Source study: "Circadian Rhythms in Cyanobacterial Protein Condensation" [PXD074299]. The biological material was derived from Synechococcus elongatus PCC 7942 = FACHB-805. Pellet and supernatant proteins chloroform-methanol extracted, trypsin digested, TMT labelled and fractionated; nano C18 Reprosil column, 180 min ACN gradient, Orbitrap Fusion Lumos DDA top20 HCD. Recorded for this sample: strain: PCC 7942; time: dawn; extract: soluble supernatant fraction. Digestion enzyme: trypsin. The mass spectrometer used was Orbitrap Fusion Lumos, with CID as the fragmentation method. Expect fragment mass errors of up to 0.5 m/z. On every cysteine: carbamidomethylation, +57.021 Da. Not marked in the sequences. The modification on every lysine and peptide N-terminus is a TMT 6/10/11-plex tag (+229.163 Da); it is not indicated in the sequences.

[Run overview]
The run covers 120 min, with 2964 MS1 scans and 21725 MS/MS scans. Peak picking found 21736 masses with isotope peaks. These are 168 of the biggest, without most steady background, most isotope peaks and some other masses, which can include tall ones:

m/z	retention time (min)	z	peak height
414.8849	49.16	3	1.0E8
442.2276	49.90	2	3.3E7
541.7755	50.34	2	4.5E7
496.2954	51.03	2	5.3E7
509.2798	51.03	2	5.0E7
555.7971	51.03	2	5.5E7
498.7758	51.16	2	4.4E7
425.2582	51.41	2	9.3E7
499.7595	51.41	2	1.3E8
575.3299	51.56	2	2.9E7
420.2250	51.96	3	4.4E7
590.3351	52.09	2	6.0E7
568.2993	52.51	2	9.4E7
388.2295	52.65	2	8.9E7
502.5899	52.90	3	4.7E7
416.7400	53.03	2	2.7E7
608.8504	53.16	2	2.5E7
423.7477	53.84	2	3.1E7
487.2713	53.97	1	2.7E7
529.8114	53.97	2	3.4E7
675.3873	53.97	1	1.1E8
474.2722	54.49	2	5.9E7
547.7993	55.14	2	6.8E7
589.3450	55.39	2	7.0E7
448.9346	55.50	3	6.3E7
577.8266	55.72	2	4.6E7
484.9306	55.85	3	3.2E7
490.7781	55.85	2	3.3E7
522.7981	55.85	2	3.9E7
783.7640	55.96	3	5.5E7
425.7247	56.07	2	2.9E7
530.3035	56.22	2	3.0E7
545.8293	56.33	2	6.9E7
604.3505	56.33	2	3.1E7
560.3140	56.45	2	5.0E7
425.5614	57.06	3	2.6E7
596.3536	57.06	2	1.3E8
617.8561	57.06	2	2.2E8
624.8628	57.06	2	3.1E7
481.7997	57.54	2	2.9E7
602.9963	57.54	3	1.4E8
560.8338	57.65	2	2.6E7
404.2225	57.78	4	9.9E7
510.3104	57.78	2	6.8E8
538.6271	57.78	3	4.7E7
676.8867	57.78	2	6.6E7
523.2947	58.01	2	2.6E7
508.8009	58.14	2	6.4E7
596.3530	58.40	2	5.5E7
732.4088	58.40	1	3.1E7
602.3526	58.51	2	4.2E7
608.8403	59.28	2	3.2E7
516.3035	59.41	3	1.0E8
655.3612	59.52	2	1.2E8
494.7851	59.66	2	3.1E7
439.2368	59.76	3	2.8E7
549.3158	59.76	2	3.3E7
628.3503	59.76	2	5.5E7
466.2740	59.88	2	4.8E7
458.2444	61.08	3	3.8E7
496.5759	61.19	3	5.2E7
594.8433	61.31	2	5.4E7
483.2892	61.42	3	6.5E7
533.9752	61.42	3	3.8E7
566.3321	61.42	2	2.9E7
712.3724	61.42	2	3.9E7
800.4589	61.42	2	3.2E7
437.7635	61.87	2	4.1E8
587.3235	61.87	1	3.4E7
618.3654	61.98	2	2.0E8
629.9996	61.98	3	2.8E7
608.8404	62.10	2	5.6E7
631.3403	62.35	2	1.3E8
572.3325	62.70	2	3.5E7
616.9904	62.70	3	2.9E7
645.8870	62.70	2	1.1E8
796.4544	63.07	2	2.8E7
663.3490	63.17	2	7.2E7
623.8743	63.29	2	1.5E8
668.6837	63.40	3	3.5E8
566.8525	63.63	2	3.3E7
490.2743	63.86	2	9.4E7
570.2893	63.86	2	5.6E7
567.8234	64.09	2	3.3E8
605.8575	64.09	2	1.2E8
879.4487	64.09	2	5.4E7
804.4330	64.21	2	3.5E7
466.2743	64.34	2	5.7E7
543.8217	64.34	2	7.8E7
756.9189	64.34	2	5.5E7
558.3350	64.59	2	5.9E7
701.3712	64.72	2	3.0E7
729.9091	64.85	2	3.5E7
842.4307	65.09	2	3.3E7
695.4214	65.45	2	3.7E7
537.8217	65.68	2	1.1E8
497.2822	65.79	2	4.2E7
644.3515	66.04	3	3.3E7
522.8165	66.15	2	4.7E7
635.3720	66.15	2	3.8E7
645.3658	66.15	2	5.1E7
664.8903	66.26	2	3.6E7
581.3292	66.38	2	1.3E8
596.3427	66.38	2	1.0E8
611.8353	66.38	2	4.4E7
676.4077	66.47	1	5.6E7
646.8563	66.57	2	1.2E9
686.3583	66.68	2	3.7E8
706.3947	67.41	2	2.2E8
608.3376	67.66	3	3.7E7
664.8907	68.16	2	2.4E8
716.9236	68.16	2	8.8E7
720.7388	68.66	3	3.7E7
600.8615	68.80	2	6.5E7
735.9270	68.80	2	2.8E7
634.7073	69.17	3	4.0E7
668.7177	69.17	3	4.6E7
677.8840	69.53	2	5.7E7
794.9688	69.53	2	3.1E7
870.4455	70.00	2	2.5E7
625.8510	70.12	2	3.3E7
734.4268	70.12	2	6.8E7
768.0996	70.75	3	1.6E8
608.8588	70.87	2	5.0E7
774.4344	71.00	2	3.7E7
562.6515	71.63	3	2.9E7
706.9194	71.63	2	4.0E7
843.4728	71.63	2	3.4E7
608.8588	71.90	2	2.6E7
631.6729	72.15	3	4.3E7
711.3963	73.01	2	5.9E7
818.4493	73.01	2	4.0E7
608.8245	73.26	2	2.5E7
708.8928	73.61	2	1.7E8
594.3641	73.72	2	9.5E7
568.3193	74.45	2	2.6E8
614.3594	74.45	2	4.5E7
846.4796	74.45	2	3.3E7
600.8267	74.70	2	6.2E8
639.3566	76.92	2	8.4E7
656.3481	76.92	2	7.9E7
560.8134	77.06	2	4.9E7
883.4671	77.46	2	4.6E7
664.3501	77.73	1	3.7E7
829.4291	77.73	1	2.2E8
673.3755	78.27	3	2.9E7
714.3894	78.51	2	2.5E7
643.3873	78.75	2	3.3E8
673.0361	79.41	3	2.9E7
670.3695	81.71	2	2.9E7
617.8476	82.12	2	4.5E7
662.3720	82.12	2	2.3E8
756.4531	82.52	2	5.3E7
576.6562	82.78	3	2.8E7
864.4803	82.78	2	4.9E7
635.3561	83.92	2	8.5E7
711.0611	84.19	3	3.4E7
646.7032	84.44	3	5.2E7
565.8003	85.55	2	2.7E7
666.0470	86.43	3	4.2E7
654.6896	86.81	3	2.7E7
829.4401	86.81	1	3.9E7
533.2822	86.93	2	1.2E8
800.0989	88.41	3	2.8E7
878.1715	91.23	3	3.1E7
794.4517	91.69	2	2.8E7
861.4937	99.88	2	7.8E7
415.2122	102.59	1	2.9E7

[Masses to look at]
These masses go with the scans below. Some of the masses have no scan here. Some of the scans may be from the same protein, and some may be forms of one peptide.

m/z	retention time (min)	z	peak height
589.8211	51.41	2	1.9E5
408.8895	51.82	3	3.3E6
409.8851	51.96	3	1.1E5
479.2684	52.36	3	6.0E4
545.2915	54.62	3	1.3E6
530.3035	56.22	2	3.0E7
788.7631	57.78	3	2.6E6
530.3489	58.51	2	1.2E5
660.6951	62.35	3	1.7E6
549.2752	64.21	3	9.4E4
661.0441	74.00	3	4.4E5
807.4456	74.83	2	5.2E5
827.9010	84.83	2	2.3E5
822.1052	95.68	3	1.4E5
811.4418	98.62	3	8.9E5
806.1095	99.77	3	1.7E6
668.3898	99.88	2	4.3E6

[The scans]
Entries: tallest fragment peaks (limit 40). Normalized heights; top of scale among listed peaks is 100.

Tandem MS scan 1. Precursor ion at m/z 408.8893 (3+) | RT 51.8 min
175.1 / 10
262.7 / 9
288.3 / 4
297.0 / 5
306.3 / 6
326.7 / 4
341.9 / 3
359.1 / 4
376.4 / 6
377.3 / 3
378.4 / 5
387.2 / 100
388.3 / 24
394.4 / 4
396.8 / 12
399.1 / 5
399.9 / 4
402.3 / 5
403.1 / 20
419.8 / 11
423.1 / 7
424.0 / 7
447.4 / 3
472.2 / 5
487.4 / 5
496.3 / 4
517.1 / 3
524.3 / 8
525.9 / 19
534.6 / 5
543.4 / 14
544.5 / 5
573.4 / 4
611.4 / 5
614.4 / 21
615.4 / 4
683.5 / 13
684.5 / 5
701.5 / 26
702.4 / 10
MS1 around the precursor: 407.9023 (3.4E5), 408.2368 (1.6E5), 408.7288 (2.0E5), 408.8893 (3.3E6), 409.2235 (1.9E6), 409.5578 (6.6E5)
Likeliest peptide: ELAASHPDR, probability 0.99
Protein: Uncharacterized protein (Synpcc7942_1663, Q31MM6)
What each peak is:
- 175.1: y1
- 262.7: y4++
- 306.3: y5++
- 387.2: y3
- 388.3: y3 isotope
- 403.1: prec-H2O+++
- 419.8: b6++
- 472.2: b2
- 524.3: y4
- 525.9: b8++
- 543.4: b3
- 544.5: b3 isotope
- 611.4: y5
- 614.4: b4
- 615.4: b4 isotope
- 683.5: b5-H2O
- 684.5: b5-H2O isotope
- 701.5: b5
- 702.4: b5 isotope

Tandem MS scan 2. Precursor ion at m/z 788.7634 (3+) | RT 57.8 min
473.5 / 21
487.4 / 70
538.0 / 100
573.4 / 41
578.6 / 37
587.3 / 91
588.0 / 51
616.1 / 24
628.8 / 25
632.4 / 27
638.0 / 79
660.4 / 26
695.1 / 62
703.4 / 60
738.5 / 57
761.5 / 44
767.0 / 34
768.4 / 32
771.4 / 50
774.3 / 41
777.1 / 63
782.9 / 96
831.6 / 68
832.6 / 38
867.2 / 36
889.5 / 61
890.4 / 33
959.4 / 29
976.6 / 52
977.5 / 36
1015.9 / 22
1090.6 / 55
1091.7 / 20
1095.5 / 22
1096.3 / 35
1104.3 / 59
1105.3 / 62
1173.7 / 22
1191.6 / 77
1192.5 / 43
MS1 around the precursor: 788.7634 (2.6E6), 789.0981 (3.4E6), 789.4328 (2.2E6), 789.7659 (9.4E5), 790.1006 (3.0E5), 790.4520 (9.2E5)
Likeliest peptide: KEQETVTNSGEATTLAAR, probability 0.99
Protein: Chorismate synthase (aroC, Q31RS5)
What each peak is:
- 487.4: b4++
- 538.0: b5++
- 632.4: y6
- 638.0: b7++
- 695.1: b8++
- 703.4: y7
- 738.5: b9++
- 767.0: b10++
- 782.9: prec-H2O+++
- 831.6: b11++
- 867.2: b12++
- 889.5: y9 or y17++
- 976.6: y10
- 977.5: y10 isotope
- 1015.9: b15-H2O++ or b15-NH3++
- 1090.6: y11
- 1091.7: y11 isotope
- 1095.5: b17++
- 1173.7: b6
- 1191.6: y12
- 1192.5: y12 isotope

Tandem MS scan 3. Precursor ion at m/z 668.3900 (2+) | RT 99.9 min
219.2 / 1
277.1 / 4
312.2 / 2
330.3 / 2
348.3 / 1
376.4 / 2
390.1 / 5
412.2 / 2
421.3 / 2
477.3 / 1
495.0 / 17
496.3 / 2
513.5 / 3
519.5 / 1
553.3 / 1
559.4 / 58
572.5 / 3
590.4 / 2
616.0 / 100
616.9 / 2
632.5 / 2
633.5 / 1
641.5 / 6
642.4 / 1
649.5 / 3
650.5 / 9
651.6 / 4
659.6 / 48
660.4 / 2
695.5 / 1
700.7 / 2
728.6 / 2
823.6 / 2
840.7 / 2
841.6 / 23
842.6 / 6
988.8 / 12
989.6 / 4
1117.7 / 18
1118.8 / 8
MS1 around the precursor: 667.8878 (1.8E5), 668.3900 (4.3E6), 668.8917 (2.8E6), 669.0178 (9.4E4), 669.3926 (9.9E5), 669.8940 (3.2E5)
Likeliest peptide: GLIQSLFELS, probability 0.99
Protein: Carboxyl-terminal-processing protease (Synpcc7942_2330, Q31KQ9)
What each peak is:
- 219.2: y2
- 348.3: y3
- 513.5: b3
- 590.4: y5-H2O
- 641.5: b4
- 642.4: b4 isotope
- 659.6: prec-H2O++
- 728.6: b5
- 841.6: b6
- 842.6: b6 isotope
- 988.8: b7
- 989.6: b7 isotope
- 1117.7: b8
- 1118.8: b8 isotope

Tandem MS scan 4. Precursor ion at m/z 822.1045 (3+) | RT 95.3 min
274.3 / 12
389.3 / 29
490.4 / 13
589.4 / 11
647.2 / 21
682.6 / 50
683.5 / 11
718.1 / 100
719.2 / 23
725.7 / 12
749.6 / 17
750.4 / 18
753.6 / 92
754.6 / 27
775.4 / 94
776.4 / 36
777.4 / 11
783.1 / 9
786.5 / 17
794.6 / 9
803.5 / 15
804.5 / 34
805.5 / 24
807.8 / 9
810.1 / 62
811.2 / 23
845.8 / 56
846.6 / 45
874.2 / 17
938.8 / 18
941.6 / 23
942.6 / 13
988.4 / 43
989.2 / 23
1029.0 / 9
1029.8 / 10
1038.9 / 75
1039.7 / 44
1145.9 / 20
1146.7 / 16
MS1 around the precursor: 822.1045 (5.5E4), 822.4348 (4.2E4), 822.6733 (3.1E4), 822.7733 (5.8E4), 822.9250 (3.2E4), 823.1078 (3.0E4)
Likeliest peptide: TLLM(ox)SPAM(diox)VAAAAIAGEVTDVR, probability 0.30
Protein: 3-isopropylmalate dehydratase large subunit (leuC, Q31LZ1), if the peptide is right
What each peak is:
- 274.3: y2
- 389.3: y3
- 490.4: y4
- 589.4: y5
- 682.6: b11++
- 718.1: b12++
- 753.6: y15++ or b13++
- 775.4: y7
- 776.4: y7 isotope
- 810.1: b14++
- 845.8: b15++
- 874.2: b16++
- 938.8: b17++
- 941.6: b7-H2O or y9-H2O
- 988.4: b18++
- 1029.8: b19-H2O++
- 1038.9: b19++
- 1145.9: b21++

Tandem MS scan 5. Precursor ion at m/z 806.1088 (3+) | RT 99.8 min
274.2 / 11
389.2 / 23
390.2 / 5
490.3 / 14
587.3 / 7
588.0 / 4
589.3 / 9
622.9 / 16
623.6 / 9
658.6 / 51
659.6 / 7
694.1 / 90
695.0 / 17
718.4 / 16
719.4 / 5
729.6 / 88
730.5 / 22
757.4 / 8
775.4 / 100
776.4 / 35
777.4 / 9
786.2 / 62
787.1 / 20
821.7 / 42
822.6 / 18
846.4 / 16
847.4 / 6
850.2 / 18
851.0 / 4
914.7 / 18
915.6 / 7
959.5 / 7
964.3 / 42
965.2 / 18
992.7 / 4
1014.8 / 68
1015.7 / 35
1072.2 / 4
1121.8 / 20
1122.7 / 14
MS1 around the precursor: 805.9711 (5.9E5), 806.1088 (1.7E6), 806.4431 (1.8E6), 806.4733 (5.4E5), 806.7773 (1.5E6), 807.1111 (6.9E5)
Likeliest peptide: TLLMSPAMVAAAAIAGEVTDVR, probability 0.90
Protein: 3-isopropylmalate dehydratase large subunit (leuC, Q31LZ1)
What each peak is:
- 274.2: y2
- 389.2: y3
- 390.2: y3 isotope
- 490.3: y4
- 589.3: y5
- 658.6: b11++
- 694.1: b12++
- 718.4: y6
- 719.4: y6 isotope
- 729.6: b13++
- 757.4: y7-H2O or b5-H2O
- 775.4: y7
- 776.4: y7 isotope
- 786.2: b14++
- 821.7: b15++ or y17++
- 846.4: y8
- 847.4: y8 isotope
- 850.2: b16++
- 914.7: b17++
- 959.5: y9
- 964.3: b18++
- 1014.8: b19++
- 1072.2: b20++
- 1121.8: b21++

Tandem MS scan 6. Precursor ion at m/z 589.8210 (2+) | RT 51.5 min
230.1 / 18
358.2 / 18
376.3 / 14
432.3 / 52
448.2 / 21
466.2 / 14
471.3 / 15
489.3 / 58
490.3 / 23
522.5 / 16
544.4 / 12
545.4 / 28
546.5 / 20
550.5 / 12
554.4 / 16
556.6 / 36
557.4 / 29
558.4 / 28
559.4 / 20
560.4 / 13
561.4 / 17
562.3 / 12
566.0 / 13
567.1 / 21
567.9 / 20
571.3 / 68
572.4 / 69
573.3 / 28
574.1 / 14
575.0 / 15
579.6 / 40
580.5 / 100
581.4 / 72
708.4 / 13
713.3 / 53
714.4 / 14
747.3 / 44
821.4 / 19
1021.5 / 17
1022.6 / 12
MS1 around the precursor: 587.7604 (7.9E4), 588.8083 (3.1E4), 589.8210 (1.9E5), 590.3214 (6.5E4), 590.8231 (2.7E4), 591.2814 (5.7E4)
Likeliest peptide: QISASSSNR, probability 0.99
Protein: 3-isopropylmalate dehydratase large subunit (leuC, Q31LZ1)
What each peak is:
- 358.2: b1
- 376.3: y3
- 471.3: b2
- 550.5: y5
- 580.5: prec-H2O++
- 708.4: y7
- 821.4: y8

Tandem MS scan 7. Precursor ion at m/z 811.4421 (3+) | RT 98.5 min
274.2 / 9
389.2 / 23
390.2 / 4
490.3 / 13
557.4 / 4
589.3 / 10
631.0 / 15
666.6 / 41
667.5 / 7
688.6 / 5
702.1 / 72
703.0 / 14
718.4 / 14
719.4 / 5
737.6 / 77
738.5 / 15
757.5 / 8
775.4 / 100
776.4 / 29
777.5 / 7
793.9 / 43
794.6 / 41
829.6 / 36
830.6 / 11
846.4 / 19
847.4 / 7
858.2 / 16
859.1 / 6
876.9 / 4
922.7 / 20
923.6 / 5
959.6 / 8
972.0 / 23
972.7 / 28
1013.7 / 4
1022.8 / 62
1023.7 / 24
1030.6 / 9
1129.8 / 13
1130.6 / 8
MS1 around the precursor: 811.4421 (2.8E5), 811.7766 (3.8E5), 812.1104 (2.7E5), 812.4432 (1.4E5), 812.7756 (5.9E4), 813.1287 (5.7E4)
Compared with scan 5, this peptide measures about 16.00 Da heavier. Shared peaks include that scan's y2, y3, y4, y5, y6, y8 and y9. Shifted by that mass, divided by the ion's charge: scan 5's b11++ to 666.6, b12++ to 702.1, b13++ to 737.6, b14++ to 793.9, b16++ to 858.2.
Likeliest peptide: TLLMSPAM(ox)VAAAAIAGEVTDVR, probability 0.90; alternatively TLLM(ox)SPAMVAAAAIAGEVTDVR, probability 0.05
The doubt is over which residue is modified.
Protein: 3-isopropylmalate dehydratase large subunit (leuC, Q31LZ1)
What each peak is under the best match:
- 274.2: y2
- 389.2: y3
- 390.2: y3 isotope
- 490.3: y4
- 557.4: b3
- 589.3: y5
- 631.0: b10++
- 666.6: b11++
- 688.6: b4
- 702.1: b12++
- 718.4: y6
- 719.4: y6 isotope
- 737.6: b13++
- 775.4: y7 or b5
- 793.9: b14++
- 829.6: b15++ or y17++
- 846.4: y8
- 847.4: y8 isotope
- 858.2: b16++
- 922.7: b17++
- 959.6: y9
- 972.0: b18++
- 1022.8: b19++
- 1030.6: y10
- 1129.8: b21++

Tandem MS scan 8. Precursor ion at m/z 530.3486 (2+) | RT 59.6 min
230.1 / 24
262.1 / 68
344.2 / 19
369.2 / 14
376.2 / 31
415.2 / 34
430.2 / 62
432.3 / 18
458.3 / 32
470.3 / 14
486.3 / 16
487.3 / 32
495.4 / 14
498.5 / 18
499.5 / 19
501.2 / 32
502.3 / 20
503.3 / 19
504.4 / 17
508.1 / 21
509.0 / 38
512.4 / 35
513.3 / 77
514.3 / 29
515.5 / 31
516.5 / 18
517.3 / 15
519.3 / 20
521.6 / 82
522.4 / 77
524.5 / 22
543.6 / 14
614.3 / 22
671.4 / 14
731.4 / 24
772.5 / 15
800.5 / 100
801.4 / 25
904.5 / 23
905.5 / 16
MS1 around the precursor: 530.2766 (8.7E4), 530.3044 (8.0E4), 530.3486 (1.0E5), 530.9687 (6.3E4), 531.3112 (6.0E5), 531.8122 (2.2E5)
Likeliest peptide: unassigned

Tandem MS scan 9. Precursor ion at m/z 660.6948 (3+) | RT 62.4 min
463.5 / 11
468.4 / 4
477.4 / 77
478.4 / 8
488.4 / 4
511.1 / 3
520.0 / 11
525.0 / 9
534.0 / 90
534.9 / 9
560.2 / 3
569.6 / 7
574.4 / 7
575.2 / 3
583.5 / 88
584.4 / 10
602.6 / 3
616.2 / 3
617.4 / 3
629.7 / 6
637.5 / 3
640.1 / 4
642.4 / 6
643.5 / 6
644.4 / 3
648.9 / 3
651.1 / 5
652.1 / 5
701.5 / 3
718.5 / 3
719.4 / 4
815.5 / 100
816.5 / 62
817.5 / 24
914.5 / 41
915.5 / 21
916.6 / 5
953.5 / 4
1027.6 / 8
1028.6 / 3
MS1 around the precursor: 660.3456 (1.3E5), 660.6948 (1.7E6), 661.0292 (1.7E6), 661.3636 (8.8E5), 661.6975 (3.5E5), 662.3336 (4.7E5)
Likeliest peptide: TVATVDHIVPTENQAR, probability 0.99
Protein: 3-isopropylmalate dehydratase large subunit (leuC, Q31LZ1)
What each peak is:
- 477.4: b7++
- 488.4: y4
- 525.0: b8-H2O++
- 534.0: b8++
- 583.5: b9++
- 602.6: b4
- 701.5: b5
- 718.5: y6
- 815.5: y7
- 914.5: y8
- 915.5: y8 isotope
- 1027.6: y9
- 1028.6: y9 isotope

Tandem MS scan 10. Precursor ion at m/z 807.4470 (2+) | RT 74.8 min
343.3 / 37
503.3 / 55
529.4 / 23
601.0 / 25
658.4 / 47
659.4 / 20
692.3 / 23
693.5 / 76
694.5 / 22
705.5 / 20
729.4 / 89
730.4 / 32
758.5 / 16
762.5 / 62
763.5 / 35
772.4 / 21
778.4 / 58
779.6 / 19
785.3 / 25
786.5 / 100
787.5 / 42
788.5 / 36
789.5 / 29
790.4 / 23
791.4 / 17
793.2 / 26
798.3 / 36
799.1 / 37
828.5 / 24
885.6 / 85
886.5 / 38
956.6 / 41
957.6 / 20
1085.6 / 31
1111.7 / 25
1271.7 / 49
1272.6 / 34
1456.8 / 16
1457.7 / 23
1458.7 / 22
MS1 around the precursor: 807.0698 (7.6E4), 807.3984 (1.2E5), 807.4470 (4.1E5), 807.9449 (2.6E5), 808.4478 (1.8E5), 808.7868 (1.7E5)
Likeliest peptide: LWEQVPESQLR, probability 0.99
Protein: Uncharacterized protein (Synpcc7942_1663, Q31MM6)
What each peak is:
- 343.3: b1
- 503.3: y4
- 529.4: b2
- 658.4: b3
- 659.4: b3 isotope
- 729.4: y6
- 730.4: y6 isotope
- 758.5: a4
- 786.5: b4
- 787.5: b4 isotope
- 798.3: prec-H2O++
- 828.5: y7
- 885.6: b5
- 886.5: b5 isotope
- 956.6: y8
- 957.6: y8 isotope
- 1085.6: y9
- 1111.7: b7
- 1271.7: y10
- 1272.6: y10 isotope

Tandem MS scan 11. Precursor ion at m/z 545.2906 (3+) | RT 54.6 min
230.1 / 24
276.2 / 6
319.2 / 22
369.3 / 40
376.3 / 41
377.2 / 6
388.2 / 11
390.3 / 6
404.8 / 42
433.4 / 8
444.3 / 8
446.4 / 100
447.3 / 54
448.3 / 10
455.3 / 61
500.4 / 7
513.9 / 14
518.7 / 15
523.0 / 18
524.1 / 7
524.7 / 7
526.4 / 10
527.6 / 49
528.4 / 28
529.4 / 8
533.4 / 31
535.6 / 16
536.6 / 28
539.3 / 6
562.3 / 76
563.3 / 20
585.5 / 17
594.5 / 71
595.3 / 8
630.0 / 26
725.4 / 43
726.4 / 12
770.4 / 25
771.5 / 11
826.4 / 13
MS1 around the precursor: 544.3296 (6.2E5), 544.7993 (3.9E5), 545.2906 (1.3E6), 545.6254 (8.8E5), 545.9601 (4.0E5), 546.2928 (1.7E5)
Likeliest peptide: PSHADATYDAK, probability 0.99
Protein: Chorismate synthase (aroC, Q31RS5)
What each peak is:
- 276.2: b3++
- 369.3: b5++
- 376.3: y1
- 377.2: y1 isotope
- 404.8: b6++
- 446.4: b7-H2O++
- 447.3: y2
- 448.3: y2 isotope
- 455.3: b7++
- 533.4: b3-H2O or y8-H2O++
- 539.3: prec-H2O+++
- 562.3: y3
- 563.3: y3 isotope
- 585.5: b9-H2O++
- 594.5: b9++
- 630.0: b10++
- 725.4: y4
- 726.4: y4 isotope
- 826.4: y5

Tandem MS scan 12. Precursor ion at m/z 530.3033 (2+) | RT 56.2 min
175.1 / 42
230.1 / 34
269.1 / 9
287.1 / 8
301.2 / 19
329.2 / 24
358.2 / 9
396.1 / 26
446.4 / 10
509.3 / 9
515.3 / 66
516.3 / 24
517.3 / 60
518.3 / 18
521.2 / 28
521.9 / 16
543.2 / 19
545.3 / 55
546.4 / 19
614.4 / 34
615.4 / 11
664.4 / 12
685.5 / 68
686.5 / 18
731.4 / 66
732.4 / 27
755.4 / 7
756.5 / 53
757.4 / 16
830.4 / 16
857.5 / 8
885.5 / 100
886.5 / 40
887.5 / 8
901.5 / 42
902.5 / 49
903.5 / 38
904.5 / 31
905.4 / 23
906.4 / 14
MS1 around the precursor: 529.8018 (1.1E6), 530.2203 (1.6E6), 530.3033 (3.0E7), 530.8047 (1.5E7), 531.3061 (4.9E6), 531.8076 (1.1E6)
Likeliest peptide: VGEVAAER, probability 0.99
Protein: TPM domain-containing protein (Synpcc7942_1329, Q31NL0)
What each peak is:
- 175.1: y1
- 287.1: y2-NH3
- 301.2: a1
- 329.2: b1
- 358.2: a2 or y3-NH3
- 446.4: y4
- 515.3: b3
- 516.3: b3 isotope
- 521.2: prec-H2O++
- 545.3: y5
- 546.4: y5 isotope
- 614.4: b4
- 615.4: b4 isotope
- 685.5: b5
- 686.5: b5 isotope
- 731.4: y7
- 732.4: y7 isotope
- 756.5: b6
- 757.4: b6 isotope
- 857.5: a7
- 885.5: b7
- 886.5: b7 isotope

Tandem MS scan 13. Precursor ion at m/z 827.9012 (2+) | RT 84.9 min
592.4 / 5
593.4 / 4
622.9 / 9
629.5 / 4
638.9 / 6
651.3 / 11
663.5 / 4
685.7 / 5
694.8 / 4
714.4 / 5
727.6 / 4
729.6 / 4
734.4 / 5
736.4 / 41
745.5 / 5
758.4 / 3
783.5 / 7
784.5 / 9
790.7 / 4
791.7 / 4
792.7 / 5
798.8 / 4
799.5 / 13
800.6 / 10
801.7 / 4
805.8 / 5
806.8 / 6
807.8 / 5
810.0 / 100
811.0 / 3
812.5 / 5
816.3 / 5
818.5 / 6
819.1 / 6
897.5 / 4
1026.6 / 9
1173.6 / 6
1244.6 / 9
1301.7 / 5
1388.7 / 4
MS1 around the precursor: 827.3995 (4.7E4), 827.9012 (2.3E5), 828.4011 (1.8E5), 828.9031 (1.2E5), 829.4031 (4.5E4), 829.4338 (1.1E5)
Likeliest peptide: GGVGYAYEFAGSTF, probability 0.90
Protein: 3-isopropylmalate dehydratase large subunit (leuC, Q31LZ1)
What each peak is:
- 629.5: y6
- 663.5: b5
- 734.4: b6
- 758.4: y7
- 819.1: prec-H2O++
- 897.5: b7
- 1026.6: b8
- 1173.6: b9
- 1244.6: b10
- 1301.7: b11
- 1388.7: b12

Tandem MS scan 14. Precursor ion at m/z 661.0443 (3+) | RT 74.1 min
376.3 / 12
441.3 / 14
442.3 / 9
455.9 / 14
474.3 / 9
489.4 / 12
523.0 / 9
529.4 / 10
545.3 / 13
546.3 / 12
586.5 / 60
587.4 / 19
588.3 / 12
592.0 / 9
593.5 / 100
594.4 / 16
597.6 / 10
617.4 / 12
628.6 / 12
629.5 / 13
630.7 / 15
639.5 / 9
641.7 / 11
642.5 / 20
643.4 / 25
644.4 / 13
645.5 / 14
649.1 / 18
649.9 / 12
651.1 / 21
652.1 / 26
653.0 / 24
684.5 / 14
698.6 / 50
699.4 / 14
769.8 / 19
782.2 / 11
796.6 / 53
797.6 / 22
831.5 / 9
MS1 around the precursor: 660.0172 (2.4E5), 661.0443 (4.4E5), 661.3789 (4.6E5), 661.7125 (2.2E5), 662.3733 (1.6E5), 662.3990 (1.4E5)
Likeliest peptide: DEIHADFQPLPIK, probability 0.99
Protein: arsenite-transporting ATPase (Synpcc7942_1259, Q31NT0)
What each peak is:
- 376.3: y1
- 455.9: b6++
- 474.3: b2
- 489.4: y2
- 529.4: b7++
- 586.5: y3
- 593.5: b8++
- 629.5: y9++
- 698.6: b10++
- 796.6: y5
- 797.6: y5 isotope

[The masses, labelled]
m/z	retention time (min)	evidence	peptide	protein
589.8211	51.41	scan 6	QISASSSNR	leuC
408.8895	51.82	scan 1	ELAASHPDR	Uncharacterized protein (Q31MM6)
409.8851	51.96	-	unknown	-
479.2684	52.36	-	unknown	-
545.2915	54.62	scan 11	PSHADATYDAK	aroC
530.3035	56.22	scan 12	VGEVAAER	TPM domain-containing protein (Q31NL0)
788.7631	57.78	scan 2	KEQETVTNSGEATTLAAR	aroC
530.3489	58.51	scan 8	unknown	-
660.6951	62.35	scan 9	TVATVDHIVPTENQAR	leuC
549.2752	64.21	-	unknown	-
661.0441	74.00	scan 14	DEIHADFQPLPIK	arsenite-transporting ATPase (Q31NT0)
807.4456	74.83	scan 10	LWEQVPESQLR	Uncharacterized protein (Q31MM6)
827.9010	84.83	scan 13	GGVGYAYEFAGSTF	leuC
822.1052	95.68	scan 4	TLLM(ox)SPAM(diox)VAAAAIAGEVTDVR (only a guess)	leuC, if the peptide is right
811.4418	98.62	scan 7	TLLMSPAM(ox)VAAAAIAGEVTDVR (site uncertain)	leuC
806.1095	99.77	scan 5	TLLMSPAMVAAAAIAGEVTDVR	leuC
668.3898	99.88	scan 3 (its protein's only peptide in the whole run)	GLIQSLFELS	Carboxyl-terminal-processing protease (Q31KQ9) (rests on one peptide)

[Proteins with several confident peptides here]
- Scans 1 and 10: 2 peptides of Uncharacterized protein (Synpcc7942_1663, Q31MM6). These scans cover residues 81-91 and 96-104 of its 119 residues.
- Scans 2 and 11: 2 peptides of Chorismate synthase (aroC, Q31RS5). These scans cover residues 103-113 and 308-325 of its 362 residues.
- Scans 5, 6, 7, 9 and 13: 4 peptides of 3-isopropylmalate dehydratase large subunit (leuC, Q31LZ1). These scans cover residues 58-73, 196-209, 422-430 and 443-464 of its 468 residues. Scan 4 may belong here too.